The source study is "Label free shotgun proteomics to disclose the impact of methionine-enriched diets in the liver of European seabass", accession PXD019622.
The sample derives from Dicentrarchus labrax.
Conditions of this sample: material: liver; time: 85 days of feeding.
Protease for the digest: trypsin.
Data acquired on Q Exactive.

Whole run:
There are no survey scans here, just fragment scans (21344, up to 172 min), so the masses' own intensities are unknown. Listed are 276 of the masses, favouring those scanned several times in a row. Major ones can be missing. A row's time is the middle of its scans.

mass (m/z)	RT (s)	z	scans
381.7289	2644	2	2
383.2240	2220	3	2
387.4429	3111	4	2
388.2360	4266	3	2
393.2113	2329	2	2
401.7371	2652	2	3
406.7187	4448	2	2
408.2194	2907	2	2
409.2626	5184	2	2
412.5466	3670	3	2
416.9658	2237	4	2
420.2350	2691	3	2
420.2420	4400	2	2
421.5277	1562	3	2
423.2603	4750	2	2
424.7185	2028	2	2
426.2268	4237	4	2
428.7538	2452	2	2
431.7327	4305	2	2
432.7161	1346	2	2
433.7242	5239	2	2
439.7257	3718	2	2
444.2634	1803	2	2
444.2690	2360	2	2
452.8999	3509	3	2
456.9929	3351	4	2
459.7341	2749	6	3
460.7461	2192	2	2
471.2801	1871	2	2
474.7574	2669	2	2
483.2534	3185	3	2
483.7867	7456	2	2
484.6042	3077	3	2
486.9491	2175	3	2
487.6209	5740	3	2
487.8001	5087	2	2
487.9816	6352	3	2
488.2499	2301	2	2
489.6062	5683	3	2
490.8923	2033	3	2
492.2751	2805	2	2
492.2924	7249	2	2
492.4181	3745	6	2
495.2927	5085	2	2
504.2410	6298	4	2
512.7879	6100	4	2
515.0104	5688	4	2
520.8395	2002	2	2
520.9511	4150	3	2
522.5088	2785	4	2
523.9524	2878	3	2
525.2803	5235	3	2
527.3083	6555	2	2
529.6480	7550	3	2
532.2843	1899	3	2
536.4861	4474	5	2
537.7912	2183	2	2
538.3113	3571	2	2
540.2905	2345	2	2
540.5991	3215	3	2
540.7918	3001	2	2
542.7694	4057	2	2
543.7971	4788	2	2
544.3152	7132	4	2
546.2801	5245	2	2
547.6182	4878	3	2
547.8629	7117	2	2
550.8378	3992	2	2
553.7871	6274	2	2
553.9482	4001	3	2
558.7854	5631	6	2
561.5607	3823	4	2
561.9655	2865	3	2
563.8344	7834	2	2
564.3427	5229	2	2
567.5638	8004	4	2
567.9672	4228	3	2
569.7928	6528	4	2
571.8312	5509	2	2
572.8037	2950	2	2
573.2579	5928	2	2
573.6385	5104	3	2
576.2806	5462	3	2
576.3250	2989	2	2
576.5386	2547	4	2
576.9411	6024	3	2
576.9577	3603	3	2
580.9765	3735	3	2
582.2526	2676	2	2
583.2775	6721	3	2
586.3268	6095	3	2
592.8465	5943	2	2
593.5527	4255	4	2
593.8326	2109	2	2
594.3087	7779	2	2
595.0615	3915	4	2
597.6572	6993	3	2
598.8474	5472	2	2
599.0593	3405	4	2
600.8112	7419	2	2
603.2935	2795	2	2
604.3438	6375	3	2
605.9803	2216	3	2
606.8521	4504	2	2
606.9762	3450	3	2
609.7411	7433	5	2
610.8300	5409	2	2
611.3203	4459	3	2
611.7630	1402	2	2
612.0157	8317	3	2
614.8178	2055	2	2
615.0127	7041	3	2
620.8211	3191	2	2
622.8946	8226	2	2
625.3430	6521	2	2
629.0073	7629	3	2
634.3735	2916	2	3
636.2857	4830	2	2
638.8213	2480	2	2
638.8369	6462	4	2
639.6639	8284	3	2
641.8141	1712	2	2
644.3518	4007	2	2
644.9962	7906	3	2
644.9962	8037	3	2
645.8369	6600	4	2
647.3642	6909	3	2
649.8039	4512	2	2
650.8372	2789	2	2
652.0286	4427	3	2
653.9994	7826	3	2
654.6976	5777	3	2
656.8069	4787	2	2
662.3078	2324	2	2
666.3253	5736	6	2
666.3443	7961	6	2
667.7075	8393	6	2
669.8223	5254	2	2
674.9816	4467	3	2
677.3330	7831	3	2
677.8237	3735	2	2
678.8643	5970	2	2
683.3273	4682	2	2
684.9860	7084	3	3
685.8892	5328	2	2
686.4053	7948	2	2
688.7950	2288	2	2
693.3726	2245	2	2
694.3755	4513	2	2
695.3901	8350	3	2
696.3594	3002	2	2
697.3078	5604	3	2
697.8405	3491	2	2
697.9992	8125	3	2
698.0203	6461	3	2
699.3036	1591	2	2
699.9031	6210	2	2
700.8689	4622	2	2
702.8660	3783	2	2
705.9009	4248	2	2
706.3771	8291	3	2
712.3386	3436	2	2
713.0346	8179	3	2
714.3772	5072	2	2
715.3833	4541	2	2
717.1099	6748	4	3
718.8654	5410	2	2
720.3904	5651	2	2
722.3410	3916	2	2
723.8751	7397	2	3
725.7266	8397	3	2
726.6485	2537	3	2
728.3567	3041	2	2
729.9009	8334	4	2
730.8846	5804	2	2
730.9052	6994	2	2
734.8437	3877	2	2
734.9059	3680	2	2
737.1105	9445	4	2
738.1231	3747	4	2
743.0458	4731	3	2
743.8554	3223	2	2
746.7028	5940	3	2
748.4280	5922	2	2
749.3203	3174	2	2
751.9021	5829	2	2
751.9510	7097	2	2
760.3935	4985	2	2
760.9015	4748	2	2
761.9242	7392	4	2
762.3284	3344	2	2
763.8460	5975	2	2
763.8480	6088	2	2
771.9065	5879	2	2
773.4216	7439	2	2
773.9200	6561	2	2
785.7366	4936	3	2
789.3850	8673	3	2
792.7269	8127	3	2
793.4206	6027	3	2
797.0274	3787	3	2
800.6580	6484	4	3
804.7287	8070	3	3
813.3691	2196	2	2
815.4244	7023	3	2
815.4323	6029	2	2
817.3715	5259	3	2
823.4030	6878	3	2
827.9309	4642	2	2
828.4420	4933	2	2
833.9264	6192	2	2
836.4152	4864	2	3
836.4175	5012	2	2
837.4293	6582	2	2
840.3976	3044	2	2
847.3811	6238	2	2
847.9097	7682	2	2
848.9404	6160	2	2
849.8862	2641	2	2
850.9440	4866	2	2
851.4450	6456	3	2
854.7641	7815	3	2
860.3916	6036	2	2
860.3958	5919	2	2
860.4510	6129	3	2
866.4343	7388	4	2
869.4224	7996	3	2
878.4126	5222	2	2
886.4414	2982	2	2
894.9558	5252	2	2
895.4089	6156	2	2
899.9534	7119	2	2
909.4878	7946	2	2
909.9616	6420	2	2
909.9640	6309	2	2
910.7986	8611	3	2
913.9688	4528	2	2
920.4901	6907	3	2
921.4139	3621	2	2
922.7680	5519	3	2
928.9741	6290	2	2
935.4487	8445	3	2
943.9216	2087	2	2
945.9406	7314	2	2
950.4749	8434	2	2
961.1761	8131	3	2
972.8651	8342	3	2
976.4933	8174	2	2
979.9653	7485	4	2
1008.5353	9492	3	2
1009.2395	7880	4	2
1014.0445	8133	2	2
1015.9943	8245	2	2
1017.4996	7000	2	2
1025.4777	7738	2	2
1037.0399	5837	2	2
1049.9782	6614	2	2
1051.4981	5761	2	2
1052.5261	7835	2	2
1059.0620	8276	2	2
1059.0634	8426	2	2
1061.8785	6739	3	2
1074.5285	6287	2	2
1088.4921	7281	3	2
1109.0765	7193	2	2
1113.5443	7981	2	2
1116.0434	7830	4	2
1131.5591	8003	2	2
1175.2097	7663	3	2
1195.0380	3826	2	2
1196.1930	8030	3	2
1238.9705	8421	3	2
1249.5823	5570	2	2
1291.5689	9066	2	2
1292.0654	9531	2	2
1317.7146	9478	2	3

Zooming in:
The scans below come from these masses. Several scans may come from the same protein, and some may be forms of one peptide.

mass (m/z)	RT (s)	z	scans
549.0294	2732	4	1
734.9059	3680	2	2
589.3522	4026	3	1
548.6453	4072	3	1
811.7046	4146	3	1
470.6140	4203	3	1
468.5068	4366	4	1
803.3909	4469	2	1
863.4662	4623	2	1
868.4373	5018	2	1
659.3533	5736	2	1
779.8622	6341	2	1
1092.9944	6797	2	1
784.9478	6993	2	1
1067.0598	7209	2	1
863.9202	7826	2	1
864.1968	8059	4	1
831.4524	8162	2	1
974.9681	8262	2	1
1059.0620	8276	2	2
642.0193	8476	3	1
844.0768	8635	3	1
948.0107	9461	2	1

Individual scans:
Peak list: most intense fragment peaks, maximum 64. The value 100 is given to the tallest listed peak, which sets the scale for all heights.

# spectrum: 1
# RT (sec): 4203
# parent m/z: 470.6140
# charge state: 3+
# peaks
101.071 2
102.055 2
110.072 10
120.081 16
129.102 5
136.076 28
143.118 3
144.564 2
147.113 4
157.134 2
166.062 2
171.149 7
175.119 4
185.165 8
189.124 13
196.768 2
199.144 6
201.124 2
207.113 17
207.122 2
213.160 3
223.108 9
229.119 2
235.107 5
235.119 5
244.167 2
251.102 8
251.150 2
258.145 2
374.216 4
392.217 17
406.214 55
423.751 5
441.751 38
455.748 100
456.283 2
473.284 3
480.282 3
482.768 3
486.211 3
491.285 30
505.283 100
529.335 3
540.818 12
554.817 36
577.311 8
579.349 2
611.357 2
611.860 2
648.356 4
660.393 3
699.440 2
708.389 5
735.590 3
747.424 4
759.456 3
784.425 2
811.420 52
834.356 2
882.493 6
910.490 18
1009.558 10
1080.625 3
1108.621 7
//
First choice: YSGLRPHVVVLVA
ID confidence: near certain, 99%
Close rivals: none in contention
Source protein: C-1-tetrahydrofolate synthase, cytoplasmic (A0A8C4EMD1)
Ion assignments:
189.124 → y_2 +VA
251.102 → b_2 +YS
577.311 → b_5 +GLR
811.420 → b_7 +PH
406.214 → b_7++
910.490 → b_8 +V
455.748 → b_8++
1009.558 → b_9 +V
505.283 → b_9++
1108.621 → b_10 +V
554.817 → b_10++
611.357 → b_11++ +L
223.108 → a_2
882.493 → a_8
1080.625 → a_10
171.149 → int. VV-CO
185.165 → int. VL-CO
199.144 → int. VV
207.122 → int. PH-CO
213.160 → int. VL
235.119 → int. PH
258.145 → int. SGL
110.072 → immonium H
136.076 → immonium Y
611.860 → b_11++ isotope

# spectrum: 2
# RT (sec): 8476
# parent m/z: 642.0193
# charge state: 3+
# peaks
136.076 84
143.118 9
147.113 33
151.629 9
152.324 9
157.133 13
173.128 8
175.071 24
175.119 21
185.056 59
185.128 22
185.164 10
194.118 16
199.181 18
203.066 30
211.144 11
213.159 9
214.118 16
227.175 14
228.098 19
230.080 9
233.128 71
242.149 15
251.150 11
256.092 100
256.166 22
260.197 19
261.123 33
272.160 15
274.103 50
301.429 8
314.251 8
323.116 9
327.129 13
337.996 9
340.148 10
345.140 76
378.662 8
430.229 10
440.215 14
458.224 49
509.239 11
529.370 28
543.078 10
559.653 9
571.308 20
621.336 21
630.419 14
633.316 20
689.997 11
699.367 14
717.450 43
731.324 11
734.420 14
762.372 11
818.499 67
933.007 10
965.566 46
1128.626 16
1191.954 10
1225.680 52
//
First choice: none found

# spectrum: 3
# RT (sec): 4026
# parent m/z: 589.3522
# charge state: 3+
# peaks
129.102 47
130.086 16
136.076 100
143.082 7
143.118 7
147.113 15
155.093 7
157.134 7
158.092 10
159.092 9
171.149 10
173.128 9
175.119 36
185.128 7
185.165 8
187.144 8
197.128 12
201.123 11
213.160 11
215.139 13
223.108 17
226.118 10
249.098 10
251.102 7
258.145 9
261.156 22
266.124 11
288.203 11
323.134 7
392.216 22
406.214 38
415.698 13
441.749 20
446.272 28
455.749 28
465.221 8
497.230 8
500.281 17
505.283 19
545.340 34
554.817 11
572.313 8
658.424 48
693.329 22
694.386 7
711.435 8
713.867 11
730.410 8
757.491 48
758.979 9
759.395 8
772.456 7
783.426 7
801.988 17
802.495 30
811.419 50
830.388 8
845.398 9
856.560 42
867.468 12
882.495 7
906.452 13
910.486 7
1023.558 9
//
Against scan 1, the neutral mass is about 356.21 Da heavier. Shared peaks include scan 1's b_2, b_7, b_7++, b_8, b_8++, b_9++ and b_10++. Shifted by that mass: that scan's y_2 to 545.340 (y_5 here).
First choice: YSGLRPHVVVLVATVR
ID confidence: near certain, 99%
Close rivals: none in contention
Source protein: C-1-tetrahydrofolate synthase, cytoplasmic (A0A8C4EMD1)
Ion assignments:
175.119 → y_1 +R
446.272 → y_4 +ATV
545.340 → y_5 +V
658.424 → y_6 +L
757.491 → y_7 +V
856.560 → y_8 +V
801.988 → y_15++
251.102 → b_2 +YS
811.419 → b_7
406.214 → b_7++
910.486 → b_8 +V
455.749 → b_8++
505.283 → b_9++ +V
554.817 → b_10++ +V
158.092 → y_1-NH3
223.108 → a_2
783.426 → a_7
882.495 → a_8
173.128 → int. TV-CO
185.165 → int. VL-CO
201.123 → int. TV
213.160 → int. VL
258.145 → int. SGL
136.076 → immonium Y
802.495 → y_15++ isotope

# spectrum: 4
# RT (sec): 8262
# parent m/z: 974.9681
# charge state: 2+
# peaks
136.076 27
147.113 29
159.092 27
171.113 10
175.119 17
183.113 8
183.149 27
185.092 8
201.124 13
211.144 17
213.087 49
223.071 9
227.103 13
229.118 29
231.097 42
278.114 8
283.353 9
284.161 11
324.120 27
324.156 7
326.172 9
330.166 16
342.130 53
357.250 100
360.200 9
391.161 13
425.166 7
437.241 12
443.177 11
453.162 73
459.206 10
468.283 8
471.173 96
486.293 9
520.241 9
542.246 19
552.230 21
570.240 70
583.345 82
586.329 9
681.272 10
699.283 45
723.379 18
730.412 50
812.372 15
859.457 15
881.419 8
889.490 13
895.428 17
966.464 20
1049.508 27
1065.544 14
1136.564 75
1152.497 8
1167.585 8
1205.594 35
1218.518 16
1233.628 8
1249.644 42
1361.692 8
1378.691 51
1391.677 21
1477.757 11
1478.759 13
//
First choice: no reliable match

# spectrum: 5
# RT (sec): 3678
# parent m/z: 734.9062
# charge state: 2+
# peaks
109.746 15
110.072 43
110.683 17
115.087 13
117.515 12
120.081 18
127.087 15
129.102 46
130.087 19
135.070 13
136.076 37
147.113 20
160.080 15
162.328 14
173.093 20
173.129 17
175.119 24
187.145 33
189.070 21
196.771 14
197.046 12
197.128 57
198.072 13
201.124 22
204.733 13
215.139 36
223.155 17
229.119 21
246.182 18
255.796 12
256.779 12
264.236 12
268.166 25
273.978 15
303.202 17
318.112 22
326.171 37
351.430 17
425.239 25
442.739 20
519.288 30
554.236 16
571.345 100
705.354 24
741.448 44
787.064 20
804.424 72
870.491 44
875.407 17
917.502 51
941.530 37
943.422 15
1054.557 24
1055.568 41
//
First choice: ITAQNAEGLPVEVK
ID confidence: near certain, 99%
Close rivals: none in contention
Source protein: Filamin B (flnbl, A0A8C4ELE5)
Ion assignments:
147.113 → y_1 +K
246.182 → y_2 +V
571.345 → y_5 +PVE
741.448 → y_7 +GL
870.491 → y_8 +E
941.530 → y_9 +A
1055.568 → y_10 +N
215.139 → b_2 +IT
129.102 → y_1-H2O
130.087 → y_1-NH3
519.288 → y_10-H2O++
197.128 → b_2-H2O
268.166 → b_3-H2O
187.145 → a_2
326.171 → int. PVE
425.239 → int. PVEV

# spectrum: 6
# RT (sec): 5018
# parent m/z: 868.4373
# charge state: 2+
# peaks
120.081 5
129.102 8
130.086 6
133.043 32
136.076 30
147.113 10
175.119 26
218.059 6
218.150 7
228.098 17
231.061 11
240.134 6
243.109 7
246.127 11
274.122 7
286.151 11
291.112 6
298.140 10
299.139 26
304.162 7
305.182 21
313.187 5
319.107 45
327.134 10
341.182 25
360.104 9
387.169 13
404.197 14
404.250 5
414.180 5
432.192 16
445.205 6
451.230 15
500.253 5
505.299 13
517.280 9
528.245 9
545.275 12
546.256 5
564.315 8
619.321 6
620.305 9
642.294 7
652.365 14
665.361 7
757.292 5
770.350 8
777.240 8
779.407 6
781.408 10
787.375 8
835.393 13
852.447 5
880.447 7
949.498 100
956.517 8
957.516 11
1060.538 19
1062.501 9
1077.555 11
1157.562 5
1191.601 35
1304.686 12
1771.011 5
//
First choice: TGC[Carbamidomethyl]LLNQPAEFTVSAK
ID confidence: near certain, 99%
Close rivals: none in contention
Source protein: Filamin B (flnbl, A0A8C4ELE5)
Ion assignments:
147.113 → y_1 +K
218.150 → y_2 +A
305.182 → y_3 +S
404.250 → y_4 +V
505.299 → y_5 +T
652.365 → y_6 +F
781.408 → y_7 +E
852.447 → y_8 +A
949.498 → y_9 +P
1077.555 → y_10 +Q
1191.601 → y_11 +N
1304.686 → y_12 +L
319.107 → b_3 +TGC[Carbamidomethyl]
432.192 → b_4 +L
545.275 → b_5 +L
787.375 → b_7 +NQ
129.102 → y_1-H2O
130.086 → y_1-NH3
1060.538 → y_10-NH3
414.180 → b_4-H2O
642.294 → b_6-NH3
770.350 → b_7-NH3
291.112 → a_3
404.197 → a_4
517.280 → a_5
218.059 → int. GC[Carbamidomethyl]
243.109 → int. NQ
246.127 → int. C[Carbamidomethyl]L-CO
274.122 → int. C[Carbamidomethyl]L
298.140 → int. PAE
445.205 → int. PAEF
546.256 → int. PAEFT
120.081 → immonium F
133.043 → immonium C(cam)

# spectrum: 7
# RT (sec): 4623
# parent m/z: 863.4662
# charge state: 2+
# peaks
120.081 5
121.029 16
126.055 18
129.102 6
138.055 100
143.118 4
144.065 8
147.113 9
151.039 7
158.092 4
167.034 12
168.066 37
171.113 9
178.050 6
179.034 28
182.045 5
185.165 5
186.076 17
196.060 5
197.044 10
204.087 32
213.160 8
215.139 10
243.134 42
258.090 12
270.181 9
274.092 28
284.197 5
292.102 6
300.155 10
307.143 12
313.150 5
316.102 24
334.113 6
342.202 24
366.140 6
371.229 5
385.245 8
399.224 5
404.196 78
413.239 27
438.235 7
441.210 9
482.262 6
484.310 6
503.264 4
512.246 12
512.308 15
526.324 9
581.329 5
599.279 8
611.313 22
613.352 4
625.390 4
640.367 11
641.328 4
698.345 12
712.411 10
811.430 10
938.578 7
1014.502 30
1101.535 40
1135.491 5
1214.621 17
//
First choice: LEVAVLSPSQQAVPC[Carbamidomethyl]K
ID confidence: near certain, 99%
Close rivals: none in contention
Source protein: Filamin B (flnbl, A0A8C4ELE5)
Ion assignments:
147.113 → y_1 +K
307.143 → y_2 +C[Carbamidomethyl]
404.196 → y_3 +P
503.264 → y_4 +V
1014.502 → y_9
1101.535 → y_10 +S
1214.621 → y_11 +L
243.134 → b_2 +LE
342.202 → b_3 +V
413.239 → b_4 +A
512.308 → b_5 +V
625.390 → b_6 +L
129.102 → y_1-H2O
215.139 → a_2
385.245 → a_4
484.310 → a_5
270.181 → int. VAV
284.197 → int. AVL
300.155 → int. EVA
313.150 → int. PSQ
371.229 → int. AVLS
399.224 → int. EVAV
441.210 → int. PSQQ
512.246 → int. PSQQA
611.313 → int. PSQQAV

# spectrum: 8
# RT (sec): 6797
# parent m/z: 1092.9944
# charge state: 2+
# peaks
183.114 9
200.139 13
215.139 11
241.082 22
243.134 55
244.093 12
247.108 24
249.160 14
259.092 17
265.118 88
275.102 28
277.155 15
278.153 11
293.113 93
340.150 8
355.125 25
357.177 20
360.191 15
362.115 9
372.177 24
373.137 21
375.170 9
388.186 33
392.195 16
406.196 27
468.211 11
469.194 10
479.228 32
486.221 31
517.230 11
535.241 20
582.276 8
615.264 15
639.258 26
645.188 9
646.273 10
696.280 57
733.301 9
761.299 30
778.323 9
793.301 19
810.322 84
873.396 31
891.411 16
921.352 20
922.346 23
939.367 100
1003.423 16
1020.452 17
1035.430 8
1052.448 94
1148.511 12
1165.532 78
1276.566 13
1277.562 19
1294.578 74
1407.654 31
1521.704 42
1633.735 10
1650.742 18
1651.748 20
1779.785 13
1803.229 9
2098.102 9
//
First choice: EYIEENLELLENGC[Carbamidomethyl]SNMK
ID confidence: near certain, 99%
Close rivals: none in contention
Source protein: C-1-tetrahydrofolate synthase, cytoplasmic (A0A8C4EMD1)
Ion assignments:
278.153 → y_2 +MK
392.195 → y_3 +N
479.228 → y_4 +S
639.258 → y_5 +C[Carbamidomethyl]
696.280 → y_6 +G
810.322 → y_7 +N
939.367 → y_8 +E
1052.448 → y_9 +L
1165.532 → y_10 +L
1294.578 → y_11 +E
1407.654 → y_12 +L
1521.704 → y_13 +N
1650.742 → y_14 +E
1779.785 → y_15 +E
293.113 → b_2 +EY
406.196 → b_3 +I
535.241 → b_4 +E
778.323 → b_6 +EN
891.411 → b_7 +L
1020.452 → b_8 +E
375.170 → y_3-NH3
793.301 → y_7-NH3
921.352 → y_8-H2O
922.346 → y_8-NH3
1035.430 → y_9-NH3
1148.511 → y_10-NH3
1276.566 → y_11-H2O
275.102 → b_2-H2O
388.186 → b_3-H2O
517.230 → b_4-H2O
646.273 → b_5-H2O
761.299 → b_6-NH3
873.396 → b_7-H2O
1003.423 → b_8-NH3
265.118 → a_2
215.139 → int. IE-CO
241.082 → int. EE-H2O
243.134 → int. IE
244.093 → int. EN
249.160 → int. YI-CO
259.092 → int. EE
277.155 → int. YI
355.125 → int. EEN-H2O
357.177 → int. ENL
362.115 → int. C[Carbamidomethyl]SN
372.177 → int. IEE
373.137 → int. EEN
486.221 → int. IEEN
1277.562 → y_11-H2O isotope
1651.748 → y_14 isotope

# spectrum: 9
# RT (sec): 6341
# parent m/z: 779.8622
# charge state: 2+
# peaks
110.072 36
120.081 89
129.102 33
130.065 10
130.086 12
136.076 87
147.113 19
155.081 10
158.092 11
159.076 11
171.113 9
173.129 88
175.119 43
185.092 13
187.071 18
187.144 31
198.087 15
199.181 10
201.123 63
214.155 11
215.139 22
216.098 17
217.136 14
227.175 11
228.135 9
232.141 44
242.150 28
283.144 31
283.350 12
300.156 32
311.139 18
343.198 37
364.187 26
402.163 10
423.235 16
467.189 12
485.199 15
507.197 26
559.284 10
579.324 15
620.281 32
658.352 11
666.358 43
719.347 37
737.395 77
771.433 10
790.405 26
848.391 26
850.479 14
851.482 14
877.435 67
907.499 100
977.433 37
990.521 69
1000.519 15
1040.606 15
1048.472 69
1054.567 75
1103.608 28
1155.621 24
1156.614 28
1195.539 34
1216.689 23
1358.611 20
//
First choice: TVYFAEEVLC[Carbamidomethyl]DGR
ID confidence: near certain, 99%
Close rivals: none in contention
Source protein: Cysteine and glycine-rich protein 1 (csrp1a, A0A8P4K104)
Ion assignments:
175.119 → y_1 +R
232.141 → y_2 +G
507.197 → y_4 +C[Carbamidomethyl]D
620.281 → y_5 +L
719.347 → y_6 +V
848.391 → y_7 +E
977.433 → y_8 +E
1048.472 → y_9 +A
1195.539 → y_10 +F
1358.611 → y_11 +Y
201.123 → b_2 +TV
364.187 → b_3 +Y
158.092 → y_1-NH3
173.129 → a_2
120.081 → immonium F
136.076 → immonium Y
Another precursor seems to contribute: ANATEYGLASGVFTR, charge 2, m/z 778.89; its peaks: y_3 423.235, y_5 579.324, y_6 666.358, y_7 737.395, y_8 850.479, y_9 907.499

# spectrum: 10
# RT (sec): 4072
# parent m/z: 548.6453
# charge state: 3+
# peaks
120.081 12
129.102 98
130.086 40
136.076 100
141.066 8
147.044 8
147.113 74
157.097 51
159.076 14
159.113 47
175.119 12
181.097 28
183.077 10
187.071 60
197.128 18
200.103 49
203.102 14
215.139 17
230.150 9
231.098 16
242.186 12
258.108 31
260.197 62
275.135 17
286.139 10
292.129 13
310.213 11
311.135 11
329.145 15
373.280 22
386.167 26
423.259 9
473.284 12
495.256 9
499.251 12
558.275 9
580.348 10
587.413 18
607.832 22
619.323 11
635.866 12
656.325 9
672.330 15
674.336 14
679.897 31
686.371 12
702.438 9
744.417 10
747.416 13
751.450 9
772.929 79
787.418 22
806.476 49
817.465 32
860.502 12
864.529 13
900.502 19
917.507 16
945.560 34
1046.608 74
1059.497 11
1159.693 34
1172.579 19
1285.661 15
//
First choice: VGEAQITKDDTLLLK
ID confidence: near certain, 99%
Close rivals: none in contention
Source protein: 60 kDa heat shock protein, mitochondrial (hspd1, A0A8P4KN40)
Ion assignments:
147.113 → y_1 +K
260.197 → y_2 +L
373.280 → y_3 +L
587.413 → y_5 +TL
702.438 → y_6 +D
817.465 → y_7 +D
945.560 → y_8 +K
473.284 → y_8++
1046.608 → y_9 +T
1159.693 → y_10 +I
580.348 → y_10++
679.897 → y_12++ +AQ
744.417 → y_13++ +E
772.929 → y_14++ +G
157.097 → b_2 +VG
286.139 → b_3 +E
130.086 → y_1-NH3
242.186 → y_2-H2O
635.866 → y_11-NH3++
129.102 → a_2
159.076 → int. GE-CO
187.071 → int. GE
197.128 → int. IT-H2O
200.103 → int. AQ
215.139 → int. IT
230.150 → int. TK
258.108 → int. GEA
311.135 → int. EAQ-H2O
329.145 → int. EAQ
386.167 → int. GEAQ

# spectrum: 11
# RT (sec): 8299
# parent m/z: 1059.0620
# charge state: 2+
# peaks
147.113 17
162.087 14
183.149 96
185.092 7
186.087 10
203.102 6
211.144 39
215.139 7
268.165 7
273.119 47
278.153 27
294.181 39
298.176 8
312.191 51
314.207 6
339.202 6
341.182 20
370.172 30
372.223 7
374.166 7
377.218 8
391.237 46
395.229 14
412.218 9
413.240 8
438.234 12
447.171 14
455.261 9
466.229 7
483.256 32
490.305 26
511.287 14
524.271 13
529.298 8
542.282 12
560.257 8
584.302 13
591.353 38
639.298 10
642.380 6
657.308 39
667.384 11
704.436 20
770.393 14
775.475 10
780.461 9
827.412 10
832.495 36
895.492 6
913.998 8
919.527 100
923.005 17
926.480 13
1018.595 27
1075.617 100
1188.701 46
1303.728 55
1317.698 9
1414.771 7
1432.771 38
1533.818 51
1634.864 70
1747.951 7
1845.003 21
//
First choice: SGQPITTEDLGVSGALTVLMK
ID confidence: near certain, 99%
Close rivals: none in contention
Source protein: C-1-tetrahydrofolate synthase, cytoplasmic (A0A8C4EMD1)
Ion assignments:
147.113 → y_1 +K
278.153 → y_2 +M
391.237 → y_3 +L
490.305 → y_4 +V
591.353 → y_5 +T
704.436 → y_6 +L
775.475 → y_7 +A
832.495 → y_8 +G
919.527 → y_9 +S
1018.595 → y_10 +V
1075.617 → y_11 +G
1188.701 → y_12 +L
1303.728 → y_13 +D
1432.771 → y_14 +E
1533.818 → y_15 +T
1634.864 → y_16 +T
1747.951 → y_17 +I
1845.003 → y_18 +P
923.005 → y_18++
273.119 → b_3 +SGQ
370.172 → b_4 +P
483.256 → b_5 +I
584.302 → b_6 +T
1414.771 → y_14-H2O
913.998 → y_18-H2O++
466.229 → b_5-NH3
455.261 → a_5
183.149 → int. PI-CO
185.092 → int. TT-H2O
186.087 → int. GQ
203.102 → int. TT
211.144 → int. PI
215.139 → int. IT
294.181 → int. PIT-H2O
312.191 → int. PIT
314.207 → int. LTV
339.202 → int. QPI
413.240 → int. PITT
447.171 → int. TTED
542.282 → int. PITTE
657.308 → int. PITTED

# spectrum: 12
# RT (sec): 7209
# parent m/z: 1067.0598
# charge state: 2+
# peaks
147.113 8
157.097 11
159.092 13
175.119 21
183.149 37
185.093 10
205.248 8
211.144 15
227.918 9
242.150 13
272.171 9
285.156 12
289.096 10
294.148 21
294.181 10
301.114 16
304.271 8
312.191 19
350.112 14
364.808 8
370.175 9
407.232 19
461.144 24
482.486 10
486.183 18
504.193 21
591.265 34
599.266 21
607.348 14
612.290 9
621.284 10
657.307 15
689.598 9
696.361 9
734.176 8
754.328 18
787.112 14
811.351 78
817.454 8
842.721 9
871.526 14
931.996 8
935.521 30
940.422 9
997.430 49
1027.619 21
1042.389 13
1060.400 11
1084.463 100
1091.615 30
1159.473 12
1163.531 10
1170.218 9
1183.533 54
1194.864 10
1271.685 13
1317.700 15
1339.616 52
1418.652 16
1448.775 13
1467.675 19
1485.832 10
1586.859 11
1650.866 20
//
Against scan 11, the neutral mass is about 16.00 Da heavier. The peaks in common include scan 11's b_4 and y_1. Shifted by that mass: scan 11's y_2 to 294.148, y_3 to 407.232, y_5 to 607.348, y_9 to 935.521, y_11 to 1091.615.
First choice: SGQPITTEDLGVSGALTVLM[Oxidation]K
ID confidence: very likely, 90%
Close rivals: none in contention
Source protein: C-1-tetrahydrofolate synthase, cytoplasmic (A0A8C4EMD1)
Ion assignments:
147.113 → y_1 +K
294.148 → y_2 +M[Oxidation]
407.232 → y_3 +L
607.348 → y_5 +TV
935.521 → y_9
1091.615 → y_11 +GV
1448.775 → y_14 +EDL
1650.866 → y_16 +TT
370.175 → b_4
871.526 → y_9-CH4SO
1027.619 → y_11-CH4SO
1586.859 → y_16-CH4SO

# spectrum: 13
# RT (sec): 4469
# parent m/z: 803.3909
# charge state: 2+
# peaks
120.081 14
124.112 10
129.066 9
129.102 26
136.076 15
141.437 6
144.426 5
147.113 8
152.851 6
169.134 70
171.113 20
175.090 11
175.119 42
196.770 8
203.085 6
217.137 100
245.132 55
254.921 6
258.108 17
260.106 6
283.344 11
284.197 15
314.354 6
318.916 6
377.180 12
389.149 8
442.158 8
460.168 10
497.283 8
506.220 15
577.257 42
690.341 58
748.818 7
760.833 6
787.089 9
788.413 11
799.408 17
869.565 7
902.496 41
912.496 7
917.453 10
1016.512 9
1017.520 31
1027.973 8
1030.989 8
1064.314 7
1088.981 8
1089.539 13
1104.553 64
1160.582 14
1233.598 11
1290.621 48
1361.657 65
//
First choice: IMAGESDVIIAESDR
ID confidence: near certain, 99%
Close rivals: none in contention
Source protein: Protein transport protein Sec31A (sec31a, A0A8C4HUC2)
Ion assignments:
175.119 → y_1 +R
377.180 → y_3 +SD
506.220 → y_4 +E
577.257 → y_5 +A
690.341 → y_6 +I
902.496 → y_8 +VI
1017.520 → y_9 +D
1104.553 → y_10 +S
1233.598 → y_11 +E
1290.621 → y_12 +G
1361.657 → y_13 +A
245.132 → b_2 +IM
217.137 → a_2
129.066 → int. AG
175.090 → int. MA-CO
203.085 → int. MA
258.108 → int. AGE
260.106 → int. MAG
389.149 → int. MAGE
Another precursor seems to contribute: VALYAATEANDEIVK, charge 2, m/z 803.92; its peaks: y_1 147.113, b_2 171.113, b_3 284.197, y_7 788.413, y_8 917.453, y_10 1089.539, y_11 1160.582

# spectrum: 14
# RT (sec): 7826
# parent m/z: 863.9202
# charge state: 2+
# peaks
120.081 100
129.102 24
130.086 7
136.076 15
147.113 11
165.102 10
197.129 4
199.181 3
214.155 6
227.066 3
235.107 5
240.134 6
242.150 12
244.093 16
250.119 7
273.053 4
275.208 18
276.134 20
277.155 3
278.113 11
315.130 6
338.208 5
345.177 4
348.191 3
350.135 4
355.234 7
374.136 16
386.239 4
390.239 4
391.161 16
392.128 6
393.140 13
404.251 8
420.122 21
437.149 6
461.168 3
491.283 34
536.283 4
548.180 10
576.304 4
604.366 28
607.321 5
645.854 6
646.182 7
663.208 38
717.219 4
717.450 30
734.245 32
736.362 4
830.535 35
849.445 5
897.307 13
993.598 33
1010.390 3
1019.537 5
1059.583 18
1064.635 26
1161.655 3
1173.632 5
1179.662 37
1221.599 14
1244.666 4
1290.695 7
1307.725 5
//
First choice: C[Pyro-carbamidomethyl]EFQDAYLLLSEKK
ID confidence: likely, 75%
Close rivals: none in contention
Source protein: 60 kDa heat shock protein, mitochondrial (hspd1, A0A8P4KN40), if the peptide is right
Ion assignments:
147.113 → y_1 +K
275.208 → y_2 +K
404.251 → y_3 +E
491.283 → y_4 +S
604.366 → y_5 +L
717.450 → y_6 +L
830.535 → y_7 +L
993.598 → y_8 +Y
1064.635 → y_9 +A
1179.662 → y_10 +D
1307.725 → y_11 +Q
273.053 → b_2 +C[Pyro-carbamidomethyl]E
420.122 → b_3 +F
548.180 → b_4 +Q
663.208 → b_5 +D
734.245 → b_6 +A
897.307 → b_7 +Y
1010.390 → b_8 +L
129.102 → y_1-H2O
130.086 → y_1-NH3
386.239 → y_3-H2O
1161.655 → y_10-H2O
1290.695 → y_11-NH3
645.854 → y_11-NH3++
646.182 → b_5-NH3
717.219 → b_6-NH3
392.128 → a_3
235.107 → int. AY
244.093 → int. QD
276.134 → int. FQ
277.155 → int. YL
315.130 → int. QDA
345.177 → int. SEK
348.191 → int. AYL
350.135 → int. DAY
390.239 → int. YLL
391.161 → int. FQD
120.081 → immonium F
136.076 → immonium Y

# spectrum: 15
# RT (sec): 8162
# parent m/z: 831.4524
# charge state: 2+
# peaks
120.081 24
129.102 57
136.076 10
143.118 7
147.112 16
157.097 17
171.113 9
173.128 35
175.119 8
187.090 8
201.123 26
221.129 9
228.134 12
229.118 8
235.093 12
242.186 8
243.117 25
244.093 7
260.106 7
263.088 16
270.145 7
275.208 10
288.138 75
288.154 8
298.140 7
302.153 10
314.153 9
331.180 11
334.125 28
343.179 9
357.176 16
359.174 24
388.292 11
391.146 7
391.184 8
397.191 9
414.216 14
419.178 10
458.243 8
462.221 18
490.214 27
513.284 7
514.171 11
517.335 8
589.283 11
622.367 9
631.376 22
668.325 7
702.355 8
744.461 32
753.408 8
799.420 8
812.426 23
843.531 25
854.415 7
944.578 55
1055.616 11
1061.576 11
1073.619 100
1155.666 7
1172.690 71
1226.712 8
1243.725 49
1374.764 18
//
First choice: GVMMAVETVINELKK
ID confidence: near certain, 99%
Close rivals: none in contention
Source protein: 60 kDa heat shock protein, mitochondrial (hspd1, A0A8P4KN40)
Ion assignments:
147.112 → y_1 +K
275.208 → y_2 +K
388.292 → y_3 +L
517.335 → y_4 +E
631.376 → y_5 +N
744.461 → y_6 +I
843.531 → y_7 +V
944.578 → y_8 +T
1073.619 → y_9 +E
1172.690 → y_10 +V
1243.725 → y_11 +A
622.367 → y_11++
1374.764 → y_12 +M
753.408 → y_13++ +M
157.097 → b_2 +GV
288.138 → b_3 +M
419.178 → b_4 +M
490.214 → b_5 +A
589.283 → b_6 +V
1055.616 → y_9-H2O
1155.666 → y_10-NH3
129.102 → a_2
391.184 → a_4
462.221 → a_5
143.118 → int. AV-CO
171.113 → int. AV
173.128 → int. TV-CO
201.123 → int. TV
228.134 → int. IN
229.118 → int. VE
235.093 → int. MM-CO
242.186 → int. LK
244.093 → int. NE
263.088 → int. MM
302.153 → int. MAV
334.125 → int. MMA
357.176 → int. INE

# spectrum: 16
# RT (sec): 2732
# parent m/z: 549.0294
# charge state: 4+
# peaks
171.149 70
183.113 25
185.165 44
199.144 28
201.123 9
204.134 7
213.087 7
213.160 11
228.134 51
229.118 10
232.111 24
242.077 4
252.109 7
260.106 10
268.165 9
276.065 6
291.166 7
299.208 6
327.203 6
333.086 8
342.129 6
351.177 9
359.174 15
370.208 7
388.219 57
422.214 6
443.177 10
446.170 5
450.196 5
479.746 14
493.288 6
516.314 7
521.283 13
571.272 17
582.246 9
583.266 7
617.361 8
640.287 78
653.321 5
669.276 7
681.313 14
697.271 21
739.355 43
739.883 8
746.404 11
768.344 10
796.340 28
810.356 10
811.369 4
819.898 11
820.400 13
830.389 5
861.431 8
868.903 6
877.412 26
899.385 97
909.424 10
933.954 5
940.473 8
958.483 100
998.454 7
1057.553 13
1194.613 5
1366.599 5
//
First choice: GAVVIDC[Carbamidomethyl]GINHVPDETKPSGK
ID confidence: near certain, 99%
Close rivals: none in contention
Source protein: C-1-tetrahydrofolate synthase, cytoplasmic (A0A8C4EMD1)
Ion assignments:
204.134 → y_2 +GK
291.166 → y_3 +S
388.219 → y_4 +P
516.314 → y_5 +K
617.361 → y_6 +T
746.404 → y_7 +E
861.431 → y_8 +D
958.483 → y_9 +P
479.746 → y_9++
1057.553 → y_10 +V
1194.613 → y_11 +H
739.883 → y_14++ +GIN
819.898 → y_15++ +C[Carbamidomethyl]
877.412 → y_16++ +D
933.954 → y_17++ +I
228.134 → b_3 +GAV
327.203 → b_4 +V
370.208 → y_4-H2O
422.214 → y_8-H2O++
940.473 → y_9-H2O
868.903 → y_16-NH3++
830.389 → b_16-H2O++
299.208 → a_4
333.086 → int. DC[Carbamidomethyl]G
342.129 → int. PDE
351.177 → int. NHV
443.177 → int. PDET
446.170 → int. IDC[Carbamidomethyl]G
571.272 → int. PDETK
820.400 → y_15++ isotope

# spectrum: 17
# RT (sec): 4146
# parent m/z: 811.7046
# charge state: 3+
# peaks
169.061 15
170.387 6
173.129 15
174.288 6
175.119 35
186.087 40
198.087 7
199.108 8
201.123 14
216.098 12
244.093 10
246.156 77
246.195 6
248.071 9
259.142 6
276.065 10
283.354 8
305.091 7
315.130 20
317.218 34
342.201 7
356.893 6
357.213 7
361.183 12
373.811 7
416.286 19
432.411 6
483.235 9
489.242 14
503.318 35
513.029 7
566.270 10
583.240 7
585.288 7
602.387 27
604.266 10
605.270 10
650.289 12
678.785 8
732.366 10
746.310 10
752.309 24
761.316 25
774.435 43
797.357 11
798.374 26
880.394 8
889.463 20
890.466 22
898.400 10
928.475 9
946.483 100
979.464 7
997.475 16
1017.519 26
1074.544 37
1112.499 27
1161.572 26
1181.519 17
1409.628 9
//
First choice: ANEPTHFTVDC[Carbamidomethyl]SGAGDGDVSVGIK
ID confidence: near certain, 99%
Close rivals: none in contention
Source protein: Filamin B (flnbl, A0A8C4ELE5)
Ion assignments:
317.218 → y_3 +GIK
416.286 → y_4 +V
503.318 → y_5 +S
602.387 → y_6 +V
774.435 → y_8 +GD
889.463 → y_9 +D
946.483 → y_10 +G
1017.519 → y_11 +A
1074.544 → y_12 +G
1161.572 → y_13 +S
186.087 → b_2 +AN
315.130 → b_3 +E
650.289 → b_6 +PTH
797.357 → b_7 +F
898.400 → b_8 +T
997.475 → b_9 +V
1112.499 → b_10 +D
928.475 → y_10-H2O
169.061 → b_2-NH3
880.394 → b_8-H2O
979.464 → b_9-H2O
173.129 → int. TV-CO
198.087 → int. SGA-H2O
199.108 → int. PT
201.123 → int. TV
216.098 → int. SGA
244.093 → int. NE
248.071 → int. C[Carbamidomethyl]S
276.065 → int. DC[Carbamidomethyl]
305.091 → int. C[Carbamidomethyl]SG
357.213 → int. SVGI
483.235 → int. PTHF
890.466 → y_9 isotope

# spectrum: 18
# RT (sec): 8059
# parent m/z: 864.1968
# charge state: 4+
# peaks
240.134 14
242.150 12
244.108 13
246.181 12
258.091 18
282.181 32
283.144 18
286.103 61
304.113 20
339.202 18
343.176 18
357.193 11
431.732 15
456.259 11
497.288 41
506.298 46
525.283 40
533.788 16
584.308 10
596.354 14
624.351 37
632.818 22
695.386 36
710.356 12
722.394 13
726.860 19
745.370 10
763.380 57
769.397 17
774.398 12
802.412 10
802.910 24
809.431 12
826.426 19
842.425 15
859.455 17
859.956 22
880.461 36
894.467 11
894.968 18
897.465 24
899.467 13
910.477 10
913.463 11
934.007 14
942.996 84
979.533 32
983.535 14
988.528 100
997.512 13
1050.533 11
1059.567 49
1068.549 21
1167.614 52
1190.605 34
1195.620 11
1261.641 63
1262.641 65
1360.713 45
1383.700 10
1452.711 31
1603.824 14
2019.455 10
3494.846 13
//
First choice: TSPLFNHLSAVSESVPALGWVAMAPKPC[Carbamidomethyl]PYVK
ID confidence: near certain, 99%
Close rivals: none in contention
Source protein: Adenylyl cyclase-associated protein (cap1, A0A8C4HAI2)
Ion assignments:
246.181 → y_2 +VK
506.298 → y_4 +PY
763.380 → y_6 +PC[Carbamidomethyl]
988.528 → y_8 +PK
1059.567 → y_9 +A
1190.605 → y_10 +M
1261.641 → y_11 +A
1360.713 → y_12 +V
1603.824 → y_14 +GW
802.412 → y_14++
894.467 → y_16++ +AL
942.996 → y_17++ +P
910.477 → b_8
997.512 → b_9 +S
1068.549 → b_10 +A
1167.614 → b_11 +V
584.308 → b_11++
1383.700 → b_13 +SE
1050.533 → b_10-H2O
1452.711 → b_14-H2O
726.860 → b_14-H2O++
242.150 → int. ALG
244.108 → int. GW
258.091 → int. PC[Carbamidomethyl]
282.181 → int. PAL
286.103 → int. SES-H2O
304.113 → int. SES
339.202 → int. PALG
343.176 → int. GWV
357.193 → int. LGW
456.259 → int. LGWV
525.283 → int. PALGW
624.351 → int. PALGWV
722.394 → int. PLFNHL
894.968 → y_16++ isotope
1262.641 → y_11 isotope

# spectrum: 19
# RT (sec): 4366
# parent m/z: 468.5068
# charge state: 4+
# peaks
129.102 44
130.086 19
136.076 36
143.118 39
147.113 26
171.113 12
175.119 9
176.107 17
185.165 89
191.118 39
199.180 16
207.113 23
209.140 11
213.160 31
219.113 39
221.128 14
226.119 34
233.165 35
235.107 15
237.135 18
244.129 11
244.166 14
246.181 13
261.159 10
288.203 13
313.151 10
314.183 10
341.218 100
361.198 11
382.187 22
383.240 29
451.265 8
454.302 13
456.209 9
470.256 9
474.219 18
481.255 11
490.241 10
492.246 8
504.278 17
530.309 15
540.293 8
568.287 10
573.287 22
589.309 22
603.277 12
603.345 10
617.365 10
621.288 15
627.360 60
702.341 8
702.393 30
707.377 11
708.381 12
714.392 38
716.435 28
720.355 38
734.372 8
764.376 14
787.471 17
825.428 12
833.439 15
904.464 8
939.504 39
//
First choice: VLFTDKEVPQSPFHVK
ID confidence: near certain, 99%
Close rivals: none in contention
Source protein: Filamin B (flnbl, A0A8C4ELE5)
Ion assignments:
147.113 → y_1 +K
246.181 → y_2 +V
383.240 → y_3 +H
530.309 → y_4 +F
627.360 → y_5 +P
314.183 → y_5++
714.392 → y_6 +S
939.504 → y_8 +PQ
470.256 → y_8++
213.160 → b_2 +VL
833.439 → b_7
129.102 → y_1-H2O
130.086 → y_1-NH3
825.428 → y_7-NH3
185.165 → a_2
313.151 → int. PQS
382.187 → int. PFH
474.219 → int. TDKE
481.255 → int. PFHV
492.246 → int. FTDK

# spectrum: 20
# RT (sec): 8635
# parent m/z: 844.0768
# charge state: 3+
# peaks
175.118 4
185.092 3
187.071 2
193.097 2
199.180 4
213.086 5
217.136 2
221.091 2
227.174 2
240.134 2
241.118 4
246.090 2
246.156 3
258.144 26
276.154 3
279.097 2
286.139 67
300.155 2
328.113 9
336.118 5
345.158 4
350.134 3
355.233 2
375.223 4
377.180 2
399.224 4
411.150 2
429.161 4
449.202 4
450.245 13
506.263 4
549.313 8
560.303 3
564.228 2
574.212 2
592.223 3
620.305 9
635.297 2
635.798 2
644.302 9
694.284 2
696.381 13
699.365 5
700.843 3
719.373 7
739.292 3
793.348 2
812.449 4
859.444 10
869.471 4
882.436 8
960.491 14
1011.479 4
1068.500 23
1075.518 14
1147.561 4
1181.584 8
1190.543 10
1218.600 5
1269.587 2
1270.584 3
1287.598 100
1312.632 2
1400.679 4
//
First choice: ILQGSAELGYDAMLGEYVNMVEK
ID confidence: near certain, 99%
Close rivals: none in contention
Source protein: 60 kDa heat shock protein, mitochondrial (hspd1, A0A8P4KN40)
Ion assignments:
276.154 → y_2 +EK
375.223 → y_3 +V
506.263 → y_4 +M
620.305 → y_5 +N
719.373 → y_6 +V
882.436 → y_7 +Y
1011.479 → y_8 +E
1068.500 → y_9 +G
1181.584 → y_10 +L
1312.632 → y_11 +M
227.174 → b_2 +IL
355.233 → b_3 +Q
699.365 → b_7
812.449 → b_8 +L
869.471 → b_9 +G
1147.561 → b_11 +YD
1218.600 → b_12 +A
258.144 → y_2-H2O
199.180 → a_2
300.155 → int. ELG
336.118 → int. GYD
345.158 → int. VNM
350.134 → int. YDA
377.180 → int. YVN
449.202 → int. LGYD

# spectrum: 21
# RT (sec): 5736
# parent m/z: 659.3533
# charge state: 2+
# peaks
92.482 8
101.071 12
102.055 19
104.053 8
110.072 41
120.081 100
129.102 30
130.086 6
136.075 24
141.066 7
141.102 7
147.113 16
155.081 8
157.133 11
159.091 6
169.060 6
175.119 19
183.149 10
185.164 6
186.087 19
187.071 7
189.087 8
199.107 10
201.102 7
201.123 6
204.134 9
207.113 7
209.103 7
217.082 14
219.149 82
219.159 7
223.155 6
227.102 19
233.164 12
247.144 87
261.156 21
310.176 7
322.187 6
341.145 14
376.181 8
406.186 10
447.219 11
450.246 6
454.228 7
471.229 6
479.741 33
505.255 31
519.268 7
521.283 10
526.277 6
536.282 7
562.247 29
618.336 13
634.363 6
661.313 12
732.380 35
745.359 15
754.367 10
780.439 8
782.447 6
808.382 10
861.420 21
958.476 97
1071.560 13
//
First choice: VFLPENIVC[Carbamidomethyl]AR
ID confidence: near certain, 99%
Close rivals: none in contention
Source protein: LRRCT domain-containing protein (LOC127367924, A0A8C4H426)
Ion assignments:
175.119 → y_1 +R
406.186 → y_3 +C[Carbamidomethyl]A
505.255 → y_4 +V
618.336 → y_5 +I
732.380 → y_6 +N
861.420 → y_7 +E
958.476 → y_8 +P
479.741 → y_8++
1071.560 → y_9 +L
536.282 → y_9++
247.144 → b_2 +VF
471.229 → y_8-NH3++
219.149 → a_2
199.107 → int. PE-CO
227.102 → int. PE
341.145 → int. PEN
454.228 → int. LPEN
102.055 → immonium E
120.081 → immonium F

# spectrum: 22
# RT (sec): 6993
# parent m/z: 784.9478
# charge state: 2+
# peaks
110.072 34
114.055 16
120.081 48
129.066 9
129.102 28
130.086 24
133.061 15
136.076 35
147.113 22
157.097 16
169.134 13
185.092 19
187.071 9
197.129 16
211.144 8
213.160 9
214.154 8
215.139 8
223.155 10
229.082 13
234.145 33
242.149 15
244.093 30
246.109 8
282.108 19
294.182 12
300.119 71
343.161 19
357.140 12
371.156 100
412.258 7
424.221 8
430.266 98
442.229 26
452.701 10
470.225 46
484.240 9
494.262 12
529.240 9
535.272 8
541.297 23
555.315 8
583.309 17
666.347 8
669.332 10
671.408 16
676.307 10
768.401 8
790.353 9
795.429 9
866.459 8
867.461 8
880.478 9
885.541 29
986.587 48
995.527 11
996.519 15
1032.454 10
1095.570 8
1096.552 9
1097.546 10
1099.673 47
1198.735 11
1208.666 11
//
First choice: PSDAVLTTLLQPVSK
ID confidence: near certain, 99%
Close rivals: none in contention
Source protein: Adenylyl cyclase-associated protein (cap1, A0A8C4HAI2)
Ion assignments:
147.113 → y_1 +K
234.145 → y_2 +S
430.266 → y_4 +PV
671.408 → y_6 +LQ
885.541 → y_8 +TL
986.587 → y_9 +T
1099.673 → y_10 +L
1198.735 → y_11 +V
185.092 → b_2 +PS
300.119 → b_3 +D
371.156 → b_4 +A
470.225 → b_5 +V
583.309 → b_6 +L
129.102 → y_1-H2O
130.086 → y_1-NH3
412.258 → y_4-H2O
541.297 → y_5-NH3
282.108 → b_3-H2O
666.347 → b_7-H2O
880.478 → b_9-H2O
157.097 → a_2
343.161 → a_4
442.229 → a_5
555.315 → a_6
169.134 → int. PV-CO
187.071 → int. DA
197.129 → int. PV
213.160 → int. VL
214.154 → int. LQ-CO
215.139 → int. LT
242.149 → int. LQ

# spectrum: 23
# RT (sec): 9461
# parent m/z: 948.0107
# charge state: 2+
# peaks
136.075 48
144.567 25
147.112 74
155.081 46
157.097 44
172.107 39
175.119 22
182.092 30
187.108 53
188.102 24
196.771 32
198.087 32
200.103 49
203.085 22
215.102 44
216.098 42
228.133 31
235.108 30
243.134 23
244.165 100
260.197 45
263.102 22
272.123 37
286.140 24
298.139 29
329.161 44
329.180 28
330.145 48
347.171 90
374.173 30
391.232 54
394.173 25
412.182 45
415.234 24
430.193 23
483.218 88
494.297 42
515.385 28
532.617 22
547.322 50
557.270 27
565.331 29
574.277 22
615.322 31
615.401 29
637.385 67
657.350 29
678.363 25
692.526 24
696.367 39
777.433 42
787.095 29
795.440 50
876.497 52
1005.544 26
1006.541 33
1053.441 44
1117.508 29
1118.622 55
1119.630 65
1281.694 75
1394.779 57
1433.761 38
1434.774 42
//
First choice: DVNTAIMELLVMAYALK
ID confidence: very likely, 90%
Close rivals: none in contention
Source protein: Ribose-phosphate pyrophosphokinase N-terminal domain-containing protein (LOC127354346, A0A8C4DF07)
Ion assignments:
147.112 → y_1 +K
260.197 → y_2 +L
494.297 → y_4 +YA
565.331 → y_5 +A
696.367 → y_6 +M
795.440 → y_7 +V
1281.694 → y_11
1394.779 → y_12 +I
215.102 → b_2 +DV
430.193 → b_4 +NT
412.182 → b_4-H2O
483.218 → b_5-H2O
187.108 → a_2
374.173 → int. IME
415.234 → int. LVMA
136.075 → immonium Y

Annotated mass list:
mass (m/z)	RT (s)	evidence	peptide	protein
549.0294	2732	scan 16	GAVVIDC[Carbamidomethyl]GINHVPDETKPSGK	C-1-tetrahydrofolate synthase, cytoplasmic (A0A8C4EMD1)
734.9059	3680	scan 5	ITAQNAEGLPVEVK	flnbl
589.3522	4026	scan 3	YSGLRPHVVVLVATVR	C-1-tetrahydrofolate synthase, cytoplasmic (A0A8C4EMD1)
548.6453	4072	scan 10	VGEAQITKDDTLLLK	hspd1
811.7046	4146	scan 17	ANEPTHFTVDC[Carbamidomethyl]SGAGDGDVSVGIK	flnbl
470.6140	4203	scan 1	YSGLRPHVVVLVA	C-1-tetrahydrofolate synthase, cytoplasmic (A0A8C4EMD1)
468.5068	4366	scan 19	VLFTDKEVPQSPFHVK	flnbl
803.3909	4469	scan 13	IMAGESDVIIAESDR	sec31a
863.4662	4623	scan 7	LEVAVLSPSQQAVPC[Carbamidomethyl]K	flnbl
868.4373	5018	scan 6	TGC[Carbamidomethyl]LLNQPAEFTVSAK	flnbl
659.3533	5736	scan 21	VFLPENIVC[Carbamidomethyl]AR	LRRCT domain-containing protein (A0A8C4H426)
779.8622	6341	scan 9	TVYFAEEVLC[Carbamidomethyl]DGR	csrp1a
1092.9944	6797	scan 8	EYIEENLELLENGC[Carbamidomethyl]SNMK	C-1-tetrahydrofolate synthase, cytoplasmic (A0A8C4EMD1)
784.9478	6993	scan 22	PSDAVLTTLLQPVSK	cap1
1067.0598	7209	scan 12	SGQPITTEDLGVSGALTVLM[Oxidation]K	C-1-tetrahydrofolate synthase, cytoplasmic (A0A8C4EMD1)
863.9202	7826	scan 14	C[Pyro-carbamidomethyl]EFQDAYLLLSEKK (uncertain)	hspd1, if the peptide is right
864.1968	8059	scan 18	TSPLFNHLSAVSESVPALGWVAMAPKPC[Carbamidomethyl]PYVK	cap1
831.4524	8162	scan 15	GVMMAVETVINELKK	hspd1
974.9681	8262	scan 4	unassigned	-
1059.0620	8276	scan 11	SGQPITTEDLGVSGALTVLMK	C-1-tetrahydrofolate synthase, cytoplasmic (A0A8C4EMD1)
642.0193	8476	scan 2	unassigned	-
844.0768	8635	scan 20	ILQGSAELGYDAMLGEYVNMVEK	hspd1
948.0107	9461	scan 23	DVNTAIMELLVMAYALK	Ribose-phosphate pyrophosphokinase N-terminal domain-containing protein (A0A8C4DF07)

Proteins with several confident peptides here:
- Scans 1, 3, 8, 11, 12 and 16: 5 peptides of C-1-tetrahydrofolate synthase, cytoplasmic (A0A8C4EMD1). These scans cover residues 256-276, 622-642, 713-728 and 748-765 of its 961 residues.
- Scans 5, 6, 7, 17 and 19: 5 peptides of Filamin B (flnbl, A0A8C4ELE5). These scans cover residues 657-672, 681-694, 758-781, 822-837 and 971-986 of its 2615 residues.
- Scans 10, 15 and 20: 3 peptides of 60 kDa heat shock protein, mitochondrial (hspd1, A0A8P4KN40). These scans cover residues 143-157, 345-359 and 494-516 of its 579 residues. Scan 14 may belong here too.
- Scans 18 and 22: 2 peptides of Adenylyl cyclase-associated protein (cap1, A0A8C4HAI2). These scans cover residues 94-108 and 122-153 of its 472 residues.